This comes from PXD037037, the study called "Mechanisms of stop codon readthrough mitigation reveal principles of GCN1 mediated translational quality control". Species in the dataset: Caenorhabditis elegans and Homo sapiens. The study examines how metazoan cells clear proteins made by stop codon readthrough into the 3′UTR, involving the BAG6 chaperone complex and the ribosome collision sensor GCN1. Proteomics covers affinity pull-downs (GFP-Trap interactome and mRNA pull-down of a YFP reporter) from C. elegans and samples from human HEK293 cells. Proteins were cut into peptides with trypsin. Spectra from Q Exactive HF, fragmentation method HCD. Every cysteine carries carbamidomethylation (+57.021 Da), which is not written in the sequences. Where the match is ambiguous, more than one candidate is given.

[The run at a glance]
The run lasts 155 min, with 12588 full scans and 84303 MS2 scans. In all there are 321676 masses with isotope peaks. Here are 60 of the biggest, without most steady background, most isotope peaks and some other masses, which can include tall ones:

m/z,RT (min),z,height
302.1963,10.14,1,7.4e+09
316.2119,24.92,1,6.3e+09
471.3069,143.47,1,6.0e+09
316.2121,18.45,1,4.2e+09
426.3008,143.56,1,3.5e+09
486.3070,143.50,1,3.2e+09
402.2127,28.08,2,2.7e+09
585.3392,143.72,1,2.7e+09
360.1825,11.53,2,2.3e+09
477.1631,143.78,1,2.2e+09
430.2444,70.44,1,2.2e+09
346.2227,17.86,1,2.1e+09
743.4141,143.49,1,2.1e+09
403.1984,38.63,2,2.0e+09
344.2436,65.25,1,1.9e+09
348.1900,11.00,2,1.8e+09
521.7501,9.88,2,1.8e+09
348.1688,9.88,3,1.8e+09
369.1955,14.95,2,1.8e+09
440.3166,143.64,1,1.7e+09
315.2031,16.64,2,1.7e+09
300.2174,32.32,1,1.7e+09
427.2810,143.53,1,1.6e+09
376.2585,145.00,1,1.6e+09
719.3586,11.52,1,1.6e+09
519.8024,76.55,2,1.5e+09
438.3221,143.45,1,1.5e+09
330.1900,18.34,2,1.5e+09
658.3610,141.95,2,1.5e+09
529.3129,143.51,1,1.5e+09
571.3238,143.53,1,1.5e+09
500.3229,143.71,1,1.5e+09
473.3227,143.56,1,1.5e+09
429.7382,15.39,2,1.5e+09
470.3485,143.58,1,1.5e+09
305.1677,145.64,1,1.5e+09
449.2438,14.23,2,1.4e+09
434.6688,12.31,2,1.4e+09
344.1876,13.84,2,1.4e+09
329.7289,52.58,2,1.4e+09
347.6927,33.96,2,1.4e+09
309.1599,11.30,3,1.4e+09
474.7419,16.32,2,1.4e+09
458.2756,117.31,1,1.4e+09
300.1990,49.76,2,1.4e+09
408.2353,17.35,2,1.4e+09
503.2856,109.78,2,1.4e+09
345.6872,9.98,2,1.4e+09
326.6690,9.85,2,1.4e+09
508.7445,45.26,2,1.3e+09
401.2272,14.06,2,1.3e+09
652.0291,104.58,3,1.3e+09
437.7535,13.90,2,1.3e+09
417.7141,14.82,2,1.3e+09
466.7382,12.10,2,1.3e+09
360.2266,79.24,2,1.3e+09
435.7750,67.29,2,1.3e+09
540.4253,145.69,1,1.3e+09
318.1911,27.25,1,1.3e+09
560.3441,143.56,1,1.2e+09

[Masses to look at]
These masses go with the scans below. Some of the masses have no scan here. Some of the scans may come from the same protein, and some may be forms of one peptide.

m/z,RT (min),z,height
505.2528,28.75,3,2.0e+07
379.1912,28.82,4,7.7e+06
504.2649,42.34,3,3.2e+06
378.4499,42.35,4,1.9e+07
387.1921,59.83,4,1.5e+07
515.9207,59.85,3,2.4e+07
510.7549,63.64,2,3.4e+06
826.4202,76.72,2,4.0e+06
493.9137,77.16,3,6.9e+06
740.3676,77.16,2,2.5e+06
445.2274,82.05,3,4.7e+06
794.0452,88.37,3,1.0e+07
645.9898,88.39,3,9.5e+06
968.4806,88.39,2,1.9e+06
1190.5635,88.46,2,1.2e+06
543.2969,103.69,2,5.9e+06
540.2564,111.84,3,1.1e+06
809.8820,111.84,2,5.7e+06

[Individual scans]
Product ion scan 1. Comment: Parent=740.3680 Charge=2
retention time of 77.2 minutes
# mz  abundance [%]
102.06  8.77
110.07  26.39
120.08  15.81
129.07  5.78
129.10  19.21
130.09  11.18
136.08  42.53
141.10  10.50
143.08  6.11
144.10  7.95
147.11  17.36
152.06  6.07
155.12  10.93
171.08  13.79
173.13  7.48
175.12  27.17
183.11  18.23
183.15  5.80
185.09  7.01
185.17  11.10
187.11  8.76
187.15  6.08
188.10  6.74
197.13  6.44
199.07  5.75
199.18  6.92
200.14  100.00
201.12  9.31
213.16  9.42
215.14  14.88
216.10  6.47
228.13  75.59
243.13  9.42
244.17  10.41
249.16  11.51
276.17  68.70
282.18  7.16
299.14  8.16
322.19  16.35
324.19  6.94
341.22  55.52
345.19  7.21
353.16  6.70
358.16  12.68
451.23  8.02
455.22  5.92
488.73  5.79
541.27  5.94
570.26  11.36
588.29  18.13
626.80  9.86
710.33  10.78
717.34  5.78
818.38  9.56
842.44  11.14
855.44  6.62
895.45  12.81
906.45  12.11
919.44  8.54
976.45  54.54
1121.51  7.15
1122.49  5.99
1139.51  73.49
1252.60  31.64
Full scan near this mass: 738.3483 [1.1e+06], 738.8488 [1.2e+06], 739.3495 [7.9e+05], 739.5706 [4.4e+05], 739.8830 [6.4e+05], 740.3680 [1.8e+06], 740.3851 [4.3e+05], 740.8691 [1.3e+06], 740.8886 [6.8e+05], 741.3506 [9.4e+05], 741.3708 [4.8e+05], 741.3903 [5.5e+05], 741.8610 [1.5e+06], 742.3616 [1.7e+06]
Top candidate: NLLYGTTEHEFR, very strong, 99%
Protein: Carboxylesterase type B domain-containing protein (cest-9.1, Q93254)
Peaks accounted for: 175.12 -> y1 | 322.19 -> y2 | 451.23 -> y3 | 588.29 -> y4 | 717.34 -> y5 | 818.38 -> y6 | 919.44 -> y7 | 976.45 -> y8 | 488.73 -> y8²⁺ | 1139.51 -> y9 | 570.26 -> y9²⁺ | 1252.60 -> y10 | 626.80 -> y10²⁺ | 228.13 -> b2 | 341.22 -> b3 | 1121.51 -> y9-H2O | 1122.49 -> y9-NH3 | 324.19 -> b3-NH3 | 200.14 -> a2 | 102.06 -> E immonium | 110.07 -> H immonium | 120.08 -> F immonium | 136.08 -> Y immonium

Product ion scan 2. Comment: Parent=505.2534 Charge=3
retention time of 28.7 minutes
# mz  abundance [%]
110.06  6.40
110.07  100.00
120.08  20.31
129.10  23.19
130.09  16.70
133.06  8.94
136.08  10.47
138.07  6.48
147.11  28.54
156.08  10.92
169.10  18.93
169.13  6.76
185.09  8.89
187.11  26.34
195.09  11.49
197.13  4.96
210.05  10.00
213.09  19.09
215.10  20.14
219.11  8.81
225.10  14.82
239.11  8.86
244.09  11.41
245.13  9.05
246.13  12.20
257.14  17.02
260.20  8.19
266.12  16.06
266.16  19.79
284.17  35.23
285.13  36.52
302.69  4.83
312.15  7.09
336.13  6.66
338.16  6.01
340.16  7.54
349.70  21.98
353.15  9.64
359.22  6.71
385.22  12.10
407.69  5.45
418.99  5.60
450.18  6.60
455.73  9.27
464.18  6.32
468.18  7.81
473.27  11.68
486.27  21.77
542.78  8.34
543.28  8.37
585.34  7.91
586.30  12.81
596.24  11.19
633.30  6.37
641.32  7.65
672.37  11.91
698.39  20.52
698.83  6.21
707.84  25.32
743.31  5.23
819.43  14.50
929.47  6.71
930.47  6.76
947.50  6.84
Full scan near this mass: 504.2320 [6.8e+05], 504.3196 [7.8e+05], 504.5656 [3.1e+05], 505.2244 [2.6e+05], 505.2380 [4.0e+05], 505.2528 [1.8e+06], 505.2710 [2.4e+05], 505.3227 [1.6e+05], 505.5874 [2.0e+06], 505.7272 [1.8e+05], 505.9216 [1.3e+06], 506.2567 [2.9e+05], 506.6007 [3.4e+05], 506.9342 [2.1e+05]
Top candidate: VDQSHQFSVTTHK, very strong, 99%
Protein: Endoplasmic reticulum-Golgi intermediate compartment protein 3 (ergi-3, Q93878)
Peaks accounted for: 147.11 -> y1 | 284.17 -> y2 | 385.22 -> y3 | 486.27 -> y4 | 585.34 -> y5 | 672.37 -> y6 | 819.43 -> y7 | 947.50 -> y8 | 542.78 -> y9²⁺ | 586.30 -> y10²⁺ | 707.84 -> y12²⁺ | 215.10 -> b2 | 129.10 -> y1-H2O | 130.09 -> y1-NH3 | 266.16 -> y2-H2O | 930.47 -> y8-NH3 | 641.32 -> y11-H2O²⁺ | 698.83 -> y12-H2O²⁺ | 187.11 -> a2 | 225.10 -> internal-SH | 239.11 -> internal-TH | 244.09 -> internal-DQ | 266.12 -> internal-HQ | 340.16 -> internal-TTH | 353.15 -> internal-QSH | 468.18 -> internal-DQSH | 110.07 -> H immonium | 120.08 -> F immonium | 543.28 -> y9²⁺ isotope

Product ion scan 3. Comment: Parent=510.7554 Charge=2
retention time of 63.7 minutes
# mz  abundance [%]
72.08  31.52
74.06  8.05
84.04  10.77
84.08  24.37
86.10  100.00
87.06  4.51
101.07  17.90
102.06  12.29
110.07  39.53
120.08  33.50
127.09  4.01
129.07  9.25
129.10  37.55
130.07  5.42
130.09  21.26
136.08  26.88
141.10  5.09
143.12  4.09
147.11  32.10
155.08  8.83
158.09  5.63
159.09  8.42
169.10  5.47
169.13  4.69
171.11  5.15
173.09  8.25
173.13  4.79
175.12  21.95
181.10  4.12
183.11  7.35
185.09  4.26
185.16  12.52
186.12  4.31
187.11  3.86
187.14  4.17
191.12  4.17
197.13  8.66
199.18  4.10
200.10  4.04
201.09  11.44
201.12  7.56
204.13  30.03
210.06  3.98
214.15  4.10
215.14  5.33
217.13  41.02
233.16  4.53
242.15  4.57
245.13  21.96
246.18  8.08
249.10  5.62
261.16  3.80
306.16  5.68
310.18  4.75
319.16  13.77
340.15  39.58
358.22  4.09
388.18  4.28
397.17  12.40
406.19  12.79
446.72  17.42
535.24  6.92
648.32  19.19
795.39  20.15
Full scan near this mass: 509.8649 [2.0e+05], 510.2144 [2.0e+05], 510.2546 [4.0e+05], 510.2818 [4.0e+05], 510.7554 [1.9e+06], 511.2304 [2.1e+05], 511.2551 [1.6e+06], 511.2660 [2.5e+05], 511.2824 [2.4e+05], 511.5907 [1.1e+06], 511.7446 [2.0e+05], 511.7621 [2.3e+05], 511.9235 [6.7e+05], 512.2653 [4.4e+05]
Top candidate: GAPFLESN[Deamidated]GK, very strong, 99%
Protein: Carboxylesterase type B domain-containing protein (cest-9.1, Q93254)
Peaks accounted for: 147.11 -> y1 | 204.13 -> y2 | 319.16 -> y3 | 406.19 -> y4 | 535.24 -> y5 | 648.32 -> y6 | 795.39 -> y7 | 446.72 -> y8²⁺ | 129.07 -> b2 | 129.10 -> y1-H2O | 130.09 -> y1-NH3 | 186.12 -> y2-H2O | 187.11 -> y2-NH3 | 388.18 -> y4-H2O | 101.07 -> a2 | 358.22 -> internal-PFL | 84.04 -> E-H2O immonium | 84.08 -> K-NH3 immonium | 86.10 -> L/I immonium | 102.06 -> E immonium | 120.08 -> F immonium

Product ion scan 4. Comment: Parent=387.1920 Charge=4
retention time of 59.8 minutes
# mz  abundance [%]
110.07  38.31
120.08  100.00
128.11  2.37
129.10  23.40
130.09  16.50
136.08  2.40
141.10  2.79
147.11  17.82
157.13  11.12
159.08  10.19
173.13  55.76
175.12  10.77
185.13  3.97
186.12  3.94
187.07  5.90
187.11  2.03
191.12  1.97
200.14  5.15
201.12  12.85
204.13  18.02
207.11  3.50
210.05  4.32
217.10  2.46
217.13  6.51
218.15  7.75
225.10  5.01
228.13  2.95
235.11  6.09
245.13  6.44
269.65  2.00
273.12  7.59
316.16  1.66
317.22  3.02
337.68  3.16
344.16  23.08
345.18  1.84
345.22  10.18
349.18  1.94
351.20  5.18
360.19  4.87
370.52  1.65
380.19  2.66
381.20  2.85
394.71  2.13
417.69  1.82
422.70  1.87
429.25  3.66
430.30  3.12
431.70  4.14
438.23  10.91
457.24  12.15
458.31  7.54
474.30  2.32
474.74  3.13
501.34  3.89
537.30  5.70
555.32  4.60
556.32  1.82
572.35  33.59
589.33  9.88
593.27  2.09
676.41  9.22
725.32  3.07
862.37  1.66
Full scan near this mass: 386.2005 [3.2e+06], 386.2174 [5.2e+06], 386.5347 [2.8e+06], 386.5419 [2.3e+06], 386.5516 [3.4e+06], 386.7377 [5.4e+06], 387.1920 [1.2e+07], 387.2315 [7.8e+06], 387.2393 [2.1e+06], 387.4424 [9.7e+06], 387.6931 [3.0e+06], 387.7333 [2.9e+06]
Top candidate: FDASHTVNHVSFGK, very strong, 99%
Protein: Endoplasmic reticulum-Golgi intermediate compartment protein 3 (ergi-3, Q93878)
Peaks accounted for: 147.11 -> y1 | 204.13 -> y2 | 351.20 -> y3 | 438.23 -> y4 | 537.30 -> y5 | 337.68 -> y6²⁺ | 394.71 -> y7²⁺ | 129.10 -> y1-H2O | 130.09 -> y1-NH3 | 186.12 -> y2-H2O | 187.11 -> y2-NH3 | 235.11 -> a2 | 110.07 -> H immonium | 120.08 -> F immonium

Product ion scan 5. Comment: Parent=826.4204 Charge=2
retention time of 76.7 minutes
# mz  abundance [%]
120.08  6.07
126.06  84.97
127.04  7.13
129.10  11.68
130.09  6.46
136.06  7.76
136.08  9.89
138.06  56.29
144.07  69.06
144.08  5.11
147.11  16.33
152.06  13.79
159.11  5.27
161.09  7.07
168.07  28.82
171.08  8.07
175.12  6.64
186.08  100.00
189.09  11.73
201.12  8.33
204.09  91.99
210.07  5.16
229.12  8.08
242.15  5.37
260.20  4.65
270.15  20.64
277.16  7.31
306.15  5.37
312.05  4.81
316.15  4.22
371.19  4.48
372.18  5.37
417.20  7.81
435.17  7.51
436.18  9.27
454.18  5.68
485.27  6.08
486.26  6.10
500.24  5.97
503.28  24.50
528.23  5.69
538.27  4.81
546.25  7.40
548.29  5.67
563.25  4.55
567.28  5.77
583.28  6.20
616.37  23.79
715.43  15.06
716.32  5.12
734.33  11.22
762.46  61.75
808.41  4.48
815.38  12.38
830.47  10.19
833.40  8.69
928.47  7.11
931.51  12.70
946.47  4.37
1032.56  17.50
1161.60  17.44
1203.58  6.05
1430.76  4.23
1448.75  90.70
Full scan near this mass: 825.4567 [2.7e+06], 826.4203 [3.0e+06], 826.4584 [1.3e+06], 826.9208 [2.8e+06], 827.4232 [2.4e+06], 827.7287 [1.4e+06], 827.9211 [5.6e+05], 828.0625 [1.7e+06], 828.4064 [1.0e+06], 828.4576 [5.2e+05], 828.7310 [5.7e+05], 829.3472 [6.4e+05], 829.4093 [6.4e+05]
Top candidate: TSVETTDVIQEVK + O-linked sugar of composition HexNAc1 (+203.079 Da) (site open), strong, 90%
Protein: Endoplasmic reticulum-Golgi intermediate compartment protein 3 (ergi-3, Q93878)
Peaks accounted for: 147.11 -> y1 | 503.28 -> y4 | 616.37 -> y5 | 715.43 -> y6 | 830.47 -> y7 | 931.51 -> y8 | 1032.56 -> y9 | 1161.60 -> y10 | 189.09 -> b2 | 417.20 -> b4 | 734.33 -> b7 | 833.40 -> b8 | 946.47 -> b9 | 1203.58 -> b11 | 129.10 -> y1-H2O | 130.09 -> y1-NH3 | 485.27 -> y4-H2O | 486.26 -> y4-NH3 | 171.08 -> b2-H2O | 270.15 -> b3-H2O | 500.24 -> b5-H2O | 716.32 -> b7-H2O | 815.38 -> b8-H2O | 928.47 -> b9-H2O | 161.09 -> a2 | 138.06 -> oxonium HexNAc fragment | 144.07 -> oxonium HexNAc fragment | 168.07 -> oxonium HexNAc-2H2O | 186.08 -> oxonium HexNAc-H2O | 204.09 -> oxonium HexNAc | 1448.75 -> Y0 | 201.12 -> internal-VE-CO | 229.12 -> internal-VE | 242.15 -> internal-IQ | 316.15 -> internal-SVE

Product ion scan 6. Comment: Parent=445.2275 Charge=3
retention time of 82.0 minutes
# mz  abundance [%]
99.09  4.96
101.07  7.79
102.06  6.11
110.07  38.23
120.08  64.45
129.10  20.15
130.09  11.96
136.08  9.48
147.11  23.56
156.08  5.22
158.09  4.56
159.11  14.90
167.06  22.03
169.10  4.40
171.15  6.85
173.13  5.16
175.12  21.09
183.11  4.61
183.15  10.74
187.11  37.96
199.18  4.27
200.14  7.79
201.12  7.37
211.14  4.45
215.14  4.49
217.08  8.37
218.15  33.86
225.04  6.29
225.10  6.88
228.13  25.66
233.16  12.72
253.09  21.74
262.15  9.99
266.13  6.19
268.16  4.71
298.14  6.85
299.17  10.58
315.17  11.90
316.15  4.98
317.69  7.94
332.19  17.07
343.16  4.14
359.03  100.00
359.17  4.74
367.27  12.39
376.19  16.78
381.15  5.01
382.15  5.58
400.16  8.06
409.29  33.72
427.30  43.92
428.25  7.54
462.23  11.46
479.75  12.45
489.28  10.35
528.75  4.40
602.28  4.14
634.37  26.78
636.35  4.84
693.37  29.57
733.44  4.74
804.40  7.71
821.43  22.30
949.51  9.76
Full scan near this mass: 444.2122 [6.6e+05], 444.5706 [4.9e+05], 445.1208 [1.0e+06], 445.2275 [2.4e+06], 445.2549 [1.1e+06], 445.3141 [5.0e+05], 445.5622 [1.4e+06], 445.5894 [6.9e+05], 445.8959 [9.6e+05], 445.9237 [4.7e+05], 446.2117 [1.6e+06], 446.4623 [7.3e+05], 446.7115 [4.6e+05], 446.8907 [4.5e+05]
Top candidate: LFDHQGFLNSR, very strong, 99%
Protein: 26S proteasome non-ATPase regulatory subunit 3 (rpn-3, Q04908)
Peaks accounted for: 175.12 -> y1 | 262.15 -> y2 | 489.28 -> y4 | 636.35 -> y5 | 693.37 -> y6 | 821.43 -> y7 | 479.75 -> b8²⁺ | 158.09 -> y1-NH3 | 359.17 -> y3-NH3 | 804.40 -> y7-NH3 | 528.75 -> y9-NH3²⁺ | 602.28 -> y10-NH3²⁺ | 233.16 -> a2 | 315.17 -> internal-LNS | 400.16 -> internal-FDH | 101.07 -> Q immonium | 110.07 -> H immonium | 120.08 -> F immonium

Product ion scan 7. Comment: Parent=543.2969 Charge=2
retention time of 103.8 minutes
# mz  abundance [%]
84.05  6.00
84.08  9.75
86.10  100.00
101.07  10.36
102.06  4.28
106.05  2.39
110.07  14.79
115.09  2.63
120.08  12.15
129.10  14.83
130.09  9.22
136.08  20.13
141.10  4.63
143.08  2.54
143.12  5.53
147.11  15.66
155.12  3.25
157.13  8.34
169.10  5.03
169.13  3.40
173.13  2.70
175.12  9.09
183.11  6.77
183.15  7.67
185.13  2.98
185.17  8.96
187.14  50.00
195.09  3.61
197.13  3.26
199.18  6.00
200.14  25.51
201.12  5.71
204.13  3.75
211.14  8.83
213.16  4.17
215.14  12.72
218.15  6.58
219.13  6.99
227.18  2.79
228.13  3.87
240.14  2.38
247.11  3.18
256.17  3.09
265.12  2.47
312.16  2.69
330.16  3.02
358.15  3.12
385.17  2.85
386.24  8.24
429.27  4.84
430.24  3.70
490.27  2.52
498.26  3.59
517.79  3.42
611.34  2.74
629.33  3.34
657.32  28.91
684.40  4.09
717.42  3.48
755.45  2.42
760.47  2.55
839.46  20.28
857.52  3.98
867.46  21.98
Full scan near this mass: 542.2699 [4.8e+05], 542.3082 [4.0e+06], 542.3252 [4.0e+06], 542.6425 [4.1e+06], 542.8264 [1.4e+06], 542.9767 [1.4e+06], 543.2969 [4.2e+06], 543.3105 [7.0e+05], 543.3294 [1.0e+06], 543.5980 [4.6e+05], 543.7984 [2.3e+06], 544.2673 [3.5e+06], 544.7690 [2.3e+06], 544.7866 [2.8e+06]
Top candidate: REEELPLLS, strong, 85%
Protein: Carboxylesterase type B domain-containing protein (cest-9.1, Q93254)
Peaks accounted for: 106.05 -> y1 | 219.13 -> y2 | 429.27 -> y4 | 657.32 -> b5 | 867.46 -> b7 | 201.12 -> y2-H2O | 839.46 -> a7 | 84.05 -> E-H2O immonium | 86.10 -> L/I immonium | 102.06 -> E immonium

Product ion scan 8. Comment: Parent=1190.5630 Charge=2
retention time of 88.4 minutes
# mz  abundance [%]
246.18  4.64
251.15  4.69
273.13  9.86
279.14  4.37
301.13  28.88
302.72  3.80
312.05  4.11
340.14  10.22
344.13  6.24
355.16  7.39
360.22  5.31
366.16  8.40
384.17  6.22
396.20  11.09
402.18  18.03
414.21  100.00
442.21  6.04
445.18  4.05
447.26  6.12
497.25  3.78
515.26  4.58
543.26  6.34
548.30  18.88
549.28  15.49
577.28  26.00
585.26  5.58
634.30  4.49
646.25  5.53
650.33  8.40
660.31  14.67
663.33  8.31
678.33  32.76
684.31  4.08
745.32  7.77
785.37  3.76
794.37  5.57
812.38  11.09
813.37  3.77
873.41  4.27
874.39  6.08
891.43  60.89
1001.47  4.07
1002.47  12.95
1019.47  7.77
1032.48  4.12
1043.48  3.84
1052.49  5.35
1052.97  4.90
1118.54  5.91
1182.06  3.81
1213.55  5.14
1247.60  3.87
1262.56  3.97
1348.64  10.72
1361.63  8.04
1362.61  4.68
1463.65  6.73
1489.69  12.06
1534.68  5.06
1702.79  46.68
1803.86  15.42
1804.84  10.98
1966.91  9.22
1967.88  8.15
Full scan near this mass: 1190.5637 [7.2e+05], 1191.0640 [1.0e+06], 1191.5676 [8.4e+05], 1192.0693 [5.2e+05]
Top candidate: YLHYTPAADTEVQPMDTSNVK, very strong, 99%
Protein: 26S proteasome non-ATPase regulatory subunit 3 (rpn-3, Q04908)
Peaks accounted for: 246.18 -> y2 | 360.22 -> y3 | 447.26 -> y4 | 548.30 -> y5 | 663.33 -> y6 | 794.37 -> y7 | 891.43 -> y8 | 1019.47 -> y9 | 1118.54 -> y10 | 1247.60 -> y11 | 1348.64 -> y12 | 1463.65 -> y13 | 1534.68 -> y14 | 1702.79 -> y16 | 1803.86 -> y17 | 1966.91 -> y18 | 1052.49 -> y19²⁺ | 414.21 -> b3 | 577.28 -> b4 | 678.33 -> b5 | 1032.48 -> b9 | 1262.56 -> b11 | 1361.63 -> b12 | 1489.69 -> b13 | 873.41 -> y8-H2O | 874.39 -> y8-NH3 | 1001.47 -> y9-H2O | 1002.47 -> y9-NH3 | 1043.48 -> y19-H2O²⁺ | 396.20 -> b3-H2O | 660.31 -> b5-H2O | 785.37 -> b14-NH3²⁺ | 549.28 -> a4 | 650.33 -> a5 | 1182.06 -> prec-NH3²⁺ | 251.15 -> internal-LH | 273.13 -> internal-HY-CO | 301.13 -> internal-HY | 344.13 -> internal-PMD | 355.16 -> internal-PAAD | 384.17 -> internal-HYT-H2O | 402.18 -> internal-HYT | 445.18 -> internal-PMDT | 515.26 -> internal-LHYT | 585.26 -> internal-PAADTE | 646.25 -> internal-PMDTSN

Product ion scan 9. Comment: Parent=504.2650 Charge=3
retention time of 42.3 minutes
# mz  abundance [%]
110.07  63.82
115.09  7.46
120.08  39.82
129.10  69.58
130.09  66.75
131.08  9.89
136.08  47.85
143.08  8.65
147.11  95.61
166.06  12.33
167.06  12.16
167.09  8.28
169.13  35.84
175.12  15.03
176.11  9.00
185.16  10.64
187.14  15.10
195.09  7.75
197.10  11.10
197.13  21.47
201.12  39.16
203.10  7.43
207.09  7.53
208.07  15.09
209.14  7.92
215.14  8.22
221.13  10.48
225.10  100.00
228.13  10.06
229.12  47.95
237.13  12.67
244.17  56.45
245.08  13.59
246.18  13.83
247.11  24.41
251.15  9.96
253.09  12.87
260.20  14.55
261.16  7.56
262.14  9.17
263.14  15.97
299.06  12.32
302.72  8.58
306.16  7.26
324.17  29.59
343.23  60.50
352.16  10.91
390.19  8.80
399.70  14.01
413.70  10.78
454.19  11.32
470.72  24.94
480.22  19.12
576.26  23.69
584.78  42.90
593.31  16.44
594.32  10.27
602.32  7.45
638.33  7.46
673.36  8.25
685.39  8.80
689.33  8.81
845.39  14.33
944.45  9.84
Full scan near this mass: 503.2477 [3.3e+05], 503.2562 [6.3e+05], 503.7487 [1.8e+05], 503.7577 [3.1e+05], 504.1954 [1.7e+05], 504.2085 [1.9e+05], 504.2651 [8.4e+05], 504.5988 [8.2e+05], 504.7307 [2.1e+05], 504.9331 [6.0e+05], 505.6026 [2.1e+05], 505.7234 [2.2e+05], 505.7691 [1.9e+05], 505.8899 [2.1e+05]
Top candidate: SHVHDLHNLDPVK, very strong, 99%
Protein: Endoplasmic reticulum-Golgi intermediate compartment protein 3 (ergi-3, Q93878)
Peaks accounted for: 147.11 -> y1 | 246.18 -> y2 | 343.23 -> y3 | 685.39 -> y6 | 594.32 -> y10²⁺ | 225.10 -> b2 | 324.17 -> b3 | 576.26 -> b5 | 689.33 -> b6 | 413.70 -> b7²⁺ | 470.72 -> b8²⁺ | 584.78 -> b10²⁺ | 129.10 -> y1-H2O | 130.09 -> y1-NH3 | 207.09 -> b2-H2O | 306.16 -> b3-H2O | 197.10 -> a2 | 169.13 -> internal-PV-CO | 197.13 -> internal-PV | 201.12 -> internal-DL-CO | 209.14 -> internal-HV-CO | 228.13 -> internal-NL | 229.12 -> internal-DL | 237.13 -> internal-HV | 251.15 -> internal-LH | 253.09 -> internal-HD | 352.16 -> internal-VHD | 480.22 -> internal-DLHN | 110.07 -> H immonium

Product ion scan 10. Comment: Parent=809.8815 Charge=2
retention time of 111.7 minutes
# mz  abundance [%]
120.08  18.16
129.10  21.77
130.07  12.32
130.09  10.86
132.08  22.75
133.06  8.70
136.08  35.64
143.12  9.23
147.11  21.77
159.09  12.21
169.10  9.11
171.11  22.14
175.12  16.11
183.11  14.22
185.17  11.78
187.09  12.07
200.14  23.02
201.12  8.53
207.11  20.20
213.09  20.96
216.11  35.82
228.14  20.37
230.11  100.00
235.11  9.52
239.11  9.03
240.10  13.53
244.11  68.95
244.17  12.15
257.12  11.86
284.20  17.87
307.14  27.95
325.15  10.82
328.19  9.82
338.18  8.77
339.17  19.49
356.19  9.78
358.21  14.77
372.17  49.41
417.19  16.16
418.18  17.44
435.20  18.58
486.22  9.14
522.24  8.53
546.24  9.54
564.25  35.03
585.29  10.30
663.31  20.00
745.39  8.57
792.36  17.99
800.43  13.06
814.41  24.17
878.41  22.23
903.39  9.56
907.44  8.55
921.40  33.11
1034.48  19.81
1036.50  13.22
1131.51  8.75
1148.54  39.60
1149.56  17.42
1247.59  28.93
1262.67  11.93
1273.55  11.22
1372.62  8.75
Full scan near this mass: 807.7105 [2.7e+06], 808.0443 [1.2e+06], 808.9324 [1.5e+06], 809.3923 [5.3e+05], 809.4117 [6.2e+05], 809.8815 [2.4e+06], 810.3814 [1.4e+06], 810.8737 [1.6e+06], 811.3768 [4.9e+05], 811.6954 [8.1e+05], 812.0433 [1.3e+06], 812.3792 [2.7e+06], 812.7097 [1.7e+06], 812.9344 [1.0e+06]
Top candidate: GWQVNIEEVEQCK, very strong, 99%
Protein: Endoplasmic reticulum-Golgi intermediate compartment protein 3 (ergi-3, Q93878)
Peaks accounted for: 147.11 -> y1 | 307.14 -> y2 | 435.20 -> y3 | 564.25 -> y4 | 663.31 -> y5 | 792.36 -> y6 | 921.40 -> y7 | 1034.48 -> y8 | 1148.54 -> y9 | 1247.59 -> y10 | 244.11 -> b2 | 372.17 -> b3 | 585.29 -> b5 | 129.10 -> y1-H2O | 130.09 -> y1-NH3 | 417.19 -> y3-H2O | 418.18 -> y3-NH3 | 546.24 -> y4-H2O | 903.39 -> y7-H2O | 1131.51 -> y9-NH3 | 216.11 -> a2 | 200.14 -> internal-QV-CO | 228.14 -> internal-QV | 486.22 -> internal-NIEE | 159.09 -> W immonium

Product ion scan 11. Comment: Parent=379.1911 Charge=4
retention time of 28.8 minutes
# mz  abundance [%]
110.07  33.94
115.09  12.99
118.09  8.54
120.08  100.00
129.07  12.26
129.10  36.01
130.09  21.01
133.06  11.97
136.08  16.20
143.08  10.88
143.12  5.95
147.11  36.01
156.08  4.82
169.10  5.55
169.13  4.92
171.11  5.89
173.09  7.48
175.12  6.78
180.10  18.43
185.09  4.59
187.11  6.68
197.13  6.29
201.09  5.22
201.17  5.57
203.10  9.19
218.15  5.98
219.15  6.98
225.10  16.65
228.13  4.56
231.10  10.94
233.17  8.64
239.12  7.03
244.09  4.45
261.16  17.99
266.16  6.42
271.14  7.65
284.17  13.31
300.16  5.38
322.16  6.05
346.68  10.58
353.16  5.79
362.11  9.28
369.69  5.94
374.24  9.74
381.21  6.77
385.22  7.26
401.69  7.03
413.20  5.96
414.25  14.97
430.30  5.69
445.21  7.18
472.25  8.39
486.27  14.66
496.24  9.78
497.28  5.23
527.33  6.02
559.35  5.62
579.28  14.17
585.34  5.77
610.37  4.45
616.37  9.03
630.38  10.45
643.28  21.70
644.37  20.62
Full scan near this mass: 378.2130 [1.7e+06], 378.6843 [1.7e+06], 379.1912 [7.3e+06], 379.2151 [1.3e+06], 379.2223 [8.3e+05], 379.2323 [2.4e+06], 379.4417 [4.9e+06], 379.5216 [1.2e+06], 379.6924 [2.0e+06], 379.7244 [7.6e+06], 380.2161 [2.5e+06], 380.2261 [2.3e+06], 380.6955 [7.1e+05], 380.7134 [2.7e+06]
Same neutral mass as scan 2, in a different charge state and at about the same time. Recurring here: that scan's y1, y2, y3 and y4.
Top candidate: VDQSHQFSVTTHK, strong, 90%
Protein: Endoplasmic reticulum-Golgi intermediate compartment protein 3 (ergi-3, Q93878)
Peaks accounted for: 147.11 -> y1 | 284.17 -> y2 | 385.22 -> y3 | 486.27 -> y4 | 129.10 -> y1-H2O | 130.09 -> y1-NH3 | 266.16 -> y2-H2O | 187.11 -> a2 | 353.16 -> internal-QSH | 110.07 -> H immonium | 120.08 -> F immonium

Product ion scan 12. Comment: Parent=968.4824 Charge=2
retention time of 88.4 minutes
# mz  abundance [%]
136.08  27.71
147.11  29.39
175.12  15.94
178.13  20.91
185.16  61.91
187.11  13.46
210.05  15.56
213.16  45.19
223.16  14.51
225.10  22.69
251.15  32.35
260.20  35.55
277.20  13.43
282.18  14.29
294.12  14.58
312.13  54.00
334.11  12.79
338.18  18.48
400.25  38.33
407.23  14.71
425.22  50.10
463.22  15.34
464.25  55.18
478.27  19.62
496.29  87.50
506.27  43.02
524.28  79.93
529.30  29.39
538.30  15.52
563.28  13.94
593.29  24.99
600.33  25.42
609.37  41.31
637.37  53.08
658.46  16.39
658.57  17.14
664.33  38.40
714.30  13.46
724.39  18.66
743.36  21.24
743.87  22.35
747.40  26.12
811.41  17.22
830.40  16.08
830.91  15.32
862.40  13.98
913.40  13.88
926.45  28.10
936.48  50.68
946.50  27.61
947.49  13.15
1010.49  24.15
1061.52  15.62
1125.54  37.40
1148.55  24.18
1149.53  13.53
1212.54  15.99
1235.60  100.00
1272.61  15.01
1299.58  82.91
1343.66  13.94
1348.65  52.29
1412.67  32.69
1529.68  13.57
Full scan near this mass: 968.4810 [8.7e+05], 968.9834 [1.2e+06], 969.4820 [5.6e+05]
Top candidate: LVSSHLSSDAQFAEGM[Oxidation]LK, very strong, 99%
Protein: 26S proteasome non-ATPase regulatory subunit 3 (rpn-3, Q04908)
Peaks accounted for: 147.11 -> y1 | 260.20 -> y2 | 407.23 -> y3 | 464.25 -> y4 | 593.29 -> y5 | 664.33 -> y6 | 811.41 -> y7 | 1010.49 -> y9 | 1212.54 -> y11 | 1299.58 -> y12 | 1412.67 -> y13 | 862.40 -> y16²⁺ | 213.16 -> b2 | 524.28 -> b5 | 637.37 -> b6 | 724.39 -> b7 | 926.45 -> b9 | 1125.54 -> b11 | 563.28 -> b11²⁺ | 1272.61 -> b12 | 1343.66 -> b13 | 400.25 -> y4-CH4SO | 529.30 -> y5-CH4SO | 600.33 -> y6-CH4SO | 747.40 -> y7-CH4SO | 946.50 -> y9-CH4SO | 1061.52 -> y10-CH4SO | 830.40 -> y16-CH4SO²⁺ | 282.18 -> b3-H2O | 506.27 -> b5-H2O | 185.16 -> a2 | 496.29 -> a5 | 609.37 -> a6 | 936.48 -> prec-CH4SO²⁺ | 187.11 -> internal-VS | 223.16 -> internal-HL-CO | 225.10 -> internal-SH | 251.15 -> internal-HL | 294.12 -> internal-SSH-H2O | 312.13 -> internal-SSH | 334.11 -> internal-EGM[Oxidation] | 338.18 -> internal-SHL | 425.22 -> internal-SSHL

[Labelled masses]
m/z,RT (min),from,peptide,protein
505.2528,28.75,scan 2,VDQSHQFSVTTHK,ergi-3
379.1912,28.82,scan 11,VDQSHQFSVTTHK,ergi-3
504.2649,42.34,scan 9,SHVHDLHNLDPVK,ergi-3
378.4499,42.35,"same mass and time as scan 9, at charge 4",SHVHDLHNLDPVK,ergi-3
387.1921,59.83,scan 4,FDASHTVNHVSFGK,ergi-3
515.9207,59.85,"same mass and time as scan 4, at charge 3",FDASHTVNHVSFGK,ergi-3
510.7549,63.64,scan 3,GAPFLESN[Deamidated]GK,cest-9.1
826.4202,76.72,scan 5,"TSVETTDVIQEVK, carrying O-linked sugar of composition HexNAc1 (+203.079 Da) at an undetermined site",ergi-3
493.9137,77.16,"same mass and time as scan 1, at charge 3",NLLYGTTEHEFR,cest-9.1
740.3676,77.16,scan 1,NLLYGTTEHEFR,cest-9.1
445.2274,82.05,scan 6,LFDHQGFLNSR,rpn-3
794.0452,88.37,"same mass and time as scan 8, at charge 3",YLHYTPAADTEVQPMDTSNVK,rpn-3
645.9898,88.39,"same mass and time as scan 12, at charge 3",LVSSHLSSDAQFAEGM[Oxidation]LK,rpn-3
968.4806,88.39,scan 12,LVSSHLSSDAQFAEGM[Oxidation]LK,rpn-3
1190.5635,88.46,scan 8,YLHYTPAADTEVQPMDTSNVK,rpn-3
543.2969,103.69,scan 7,REEELPLLS,cest-9.1
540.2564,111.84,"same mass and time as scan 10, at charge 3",GWQVNIEEVEQCK,ergi-3
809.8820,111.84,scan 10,GWQVNIEEVEQCK,ergi-3

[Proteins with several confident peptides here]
- Scans 1, 3 and 7: 3 peptides of Carboxylesterase type B domain-containing protein (cest-9.1, Q93254). These scans cover residues 309-318, 330-341 and 606-614 of its 614 residues.
- Scans 2, 4, 5, 9, 10 and 11: 5 peptides of Endoplasmic reticulum-Golgi intermediate compartment protein 3 (ergi-3, Q93878). These scans cover residues 130-142, 170-182, 226-252 and 293-305 of its 380 residues.
- Scans 6, 8 and 12: 3 peptides of 26S proteasome non-ATPase regulatory subunit 3 (rpn-3, Q04908). These scans cover residues 76-114 and 192-202 of its 504 residues.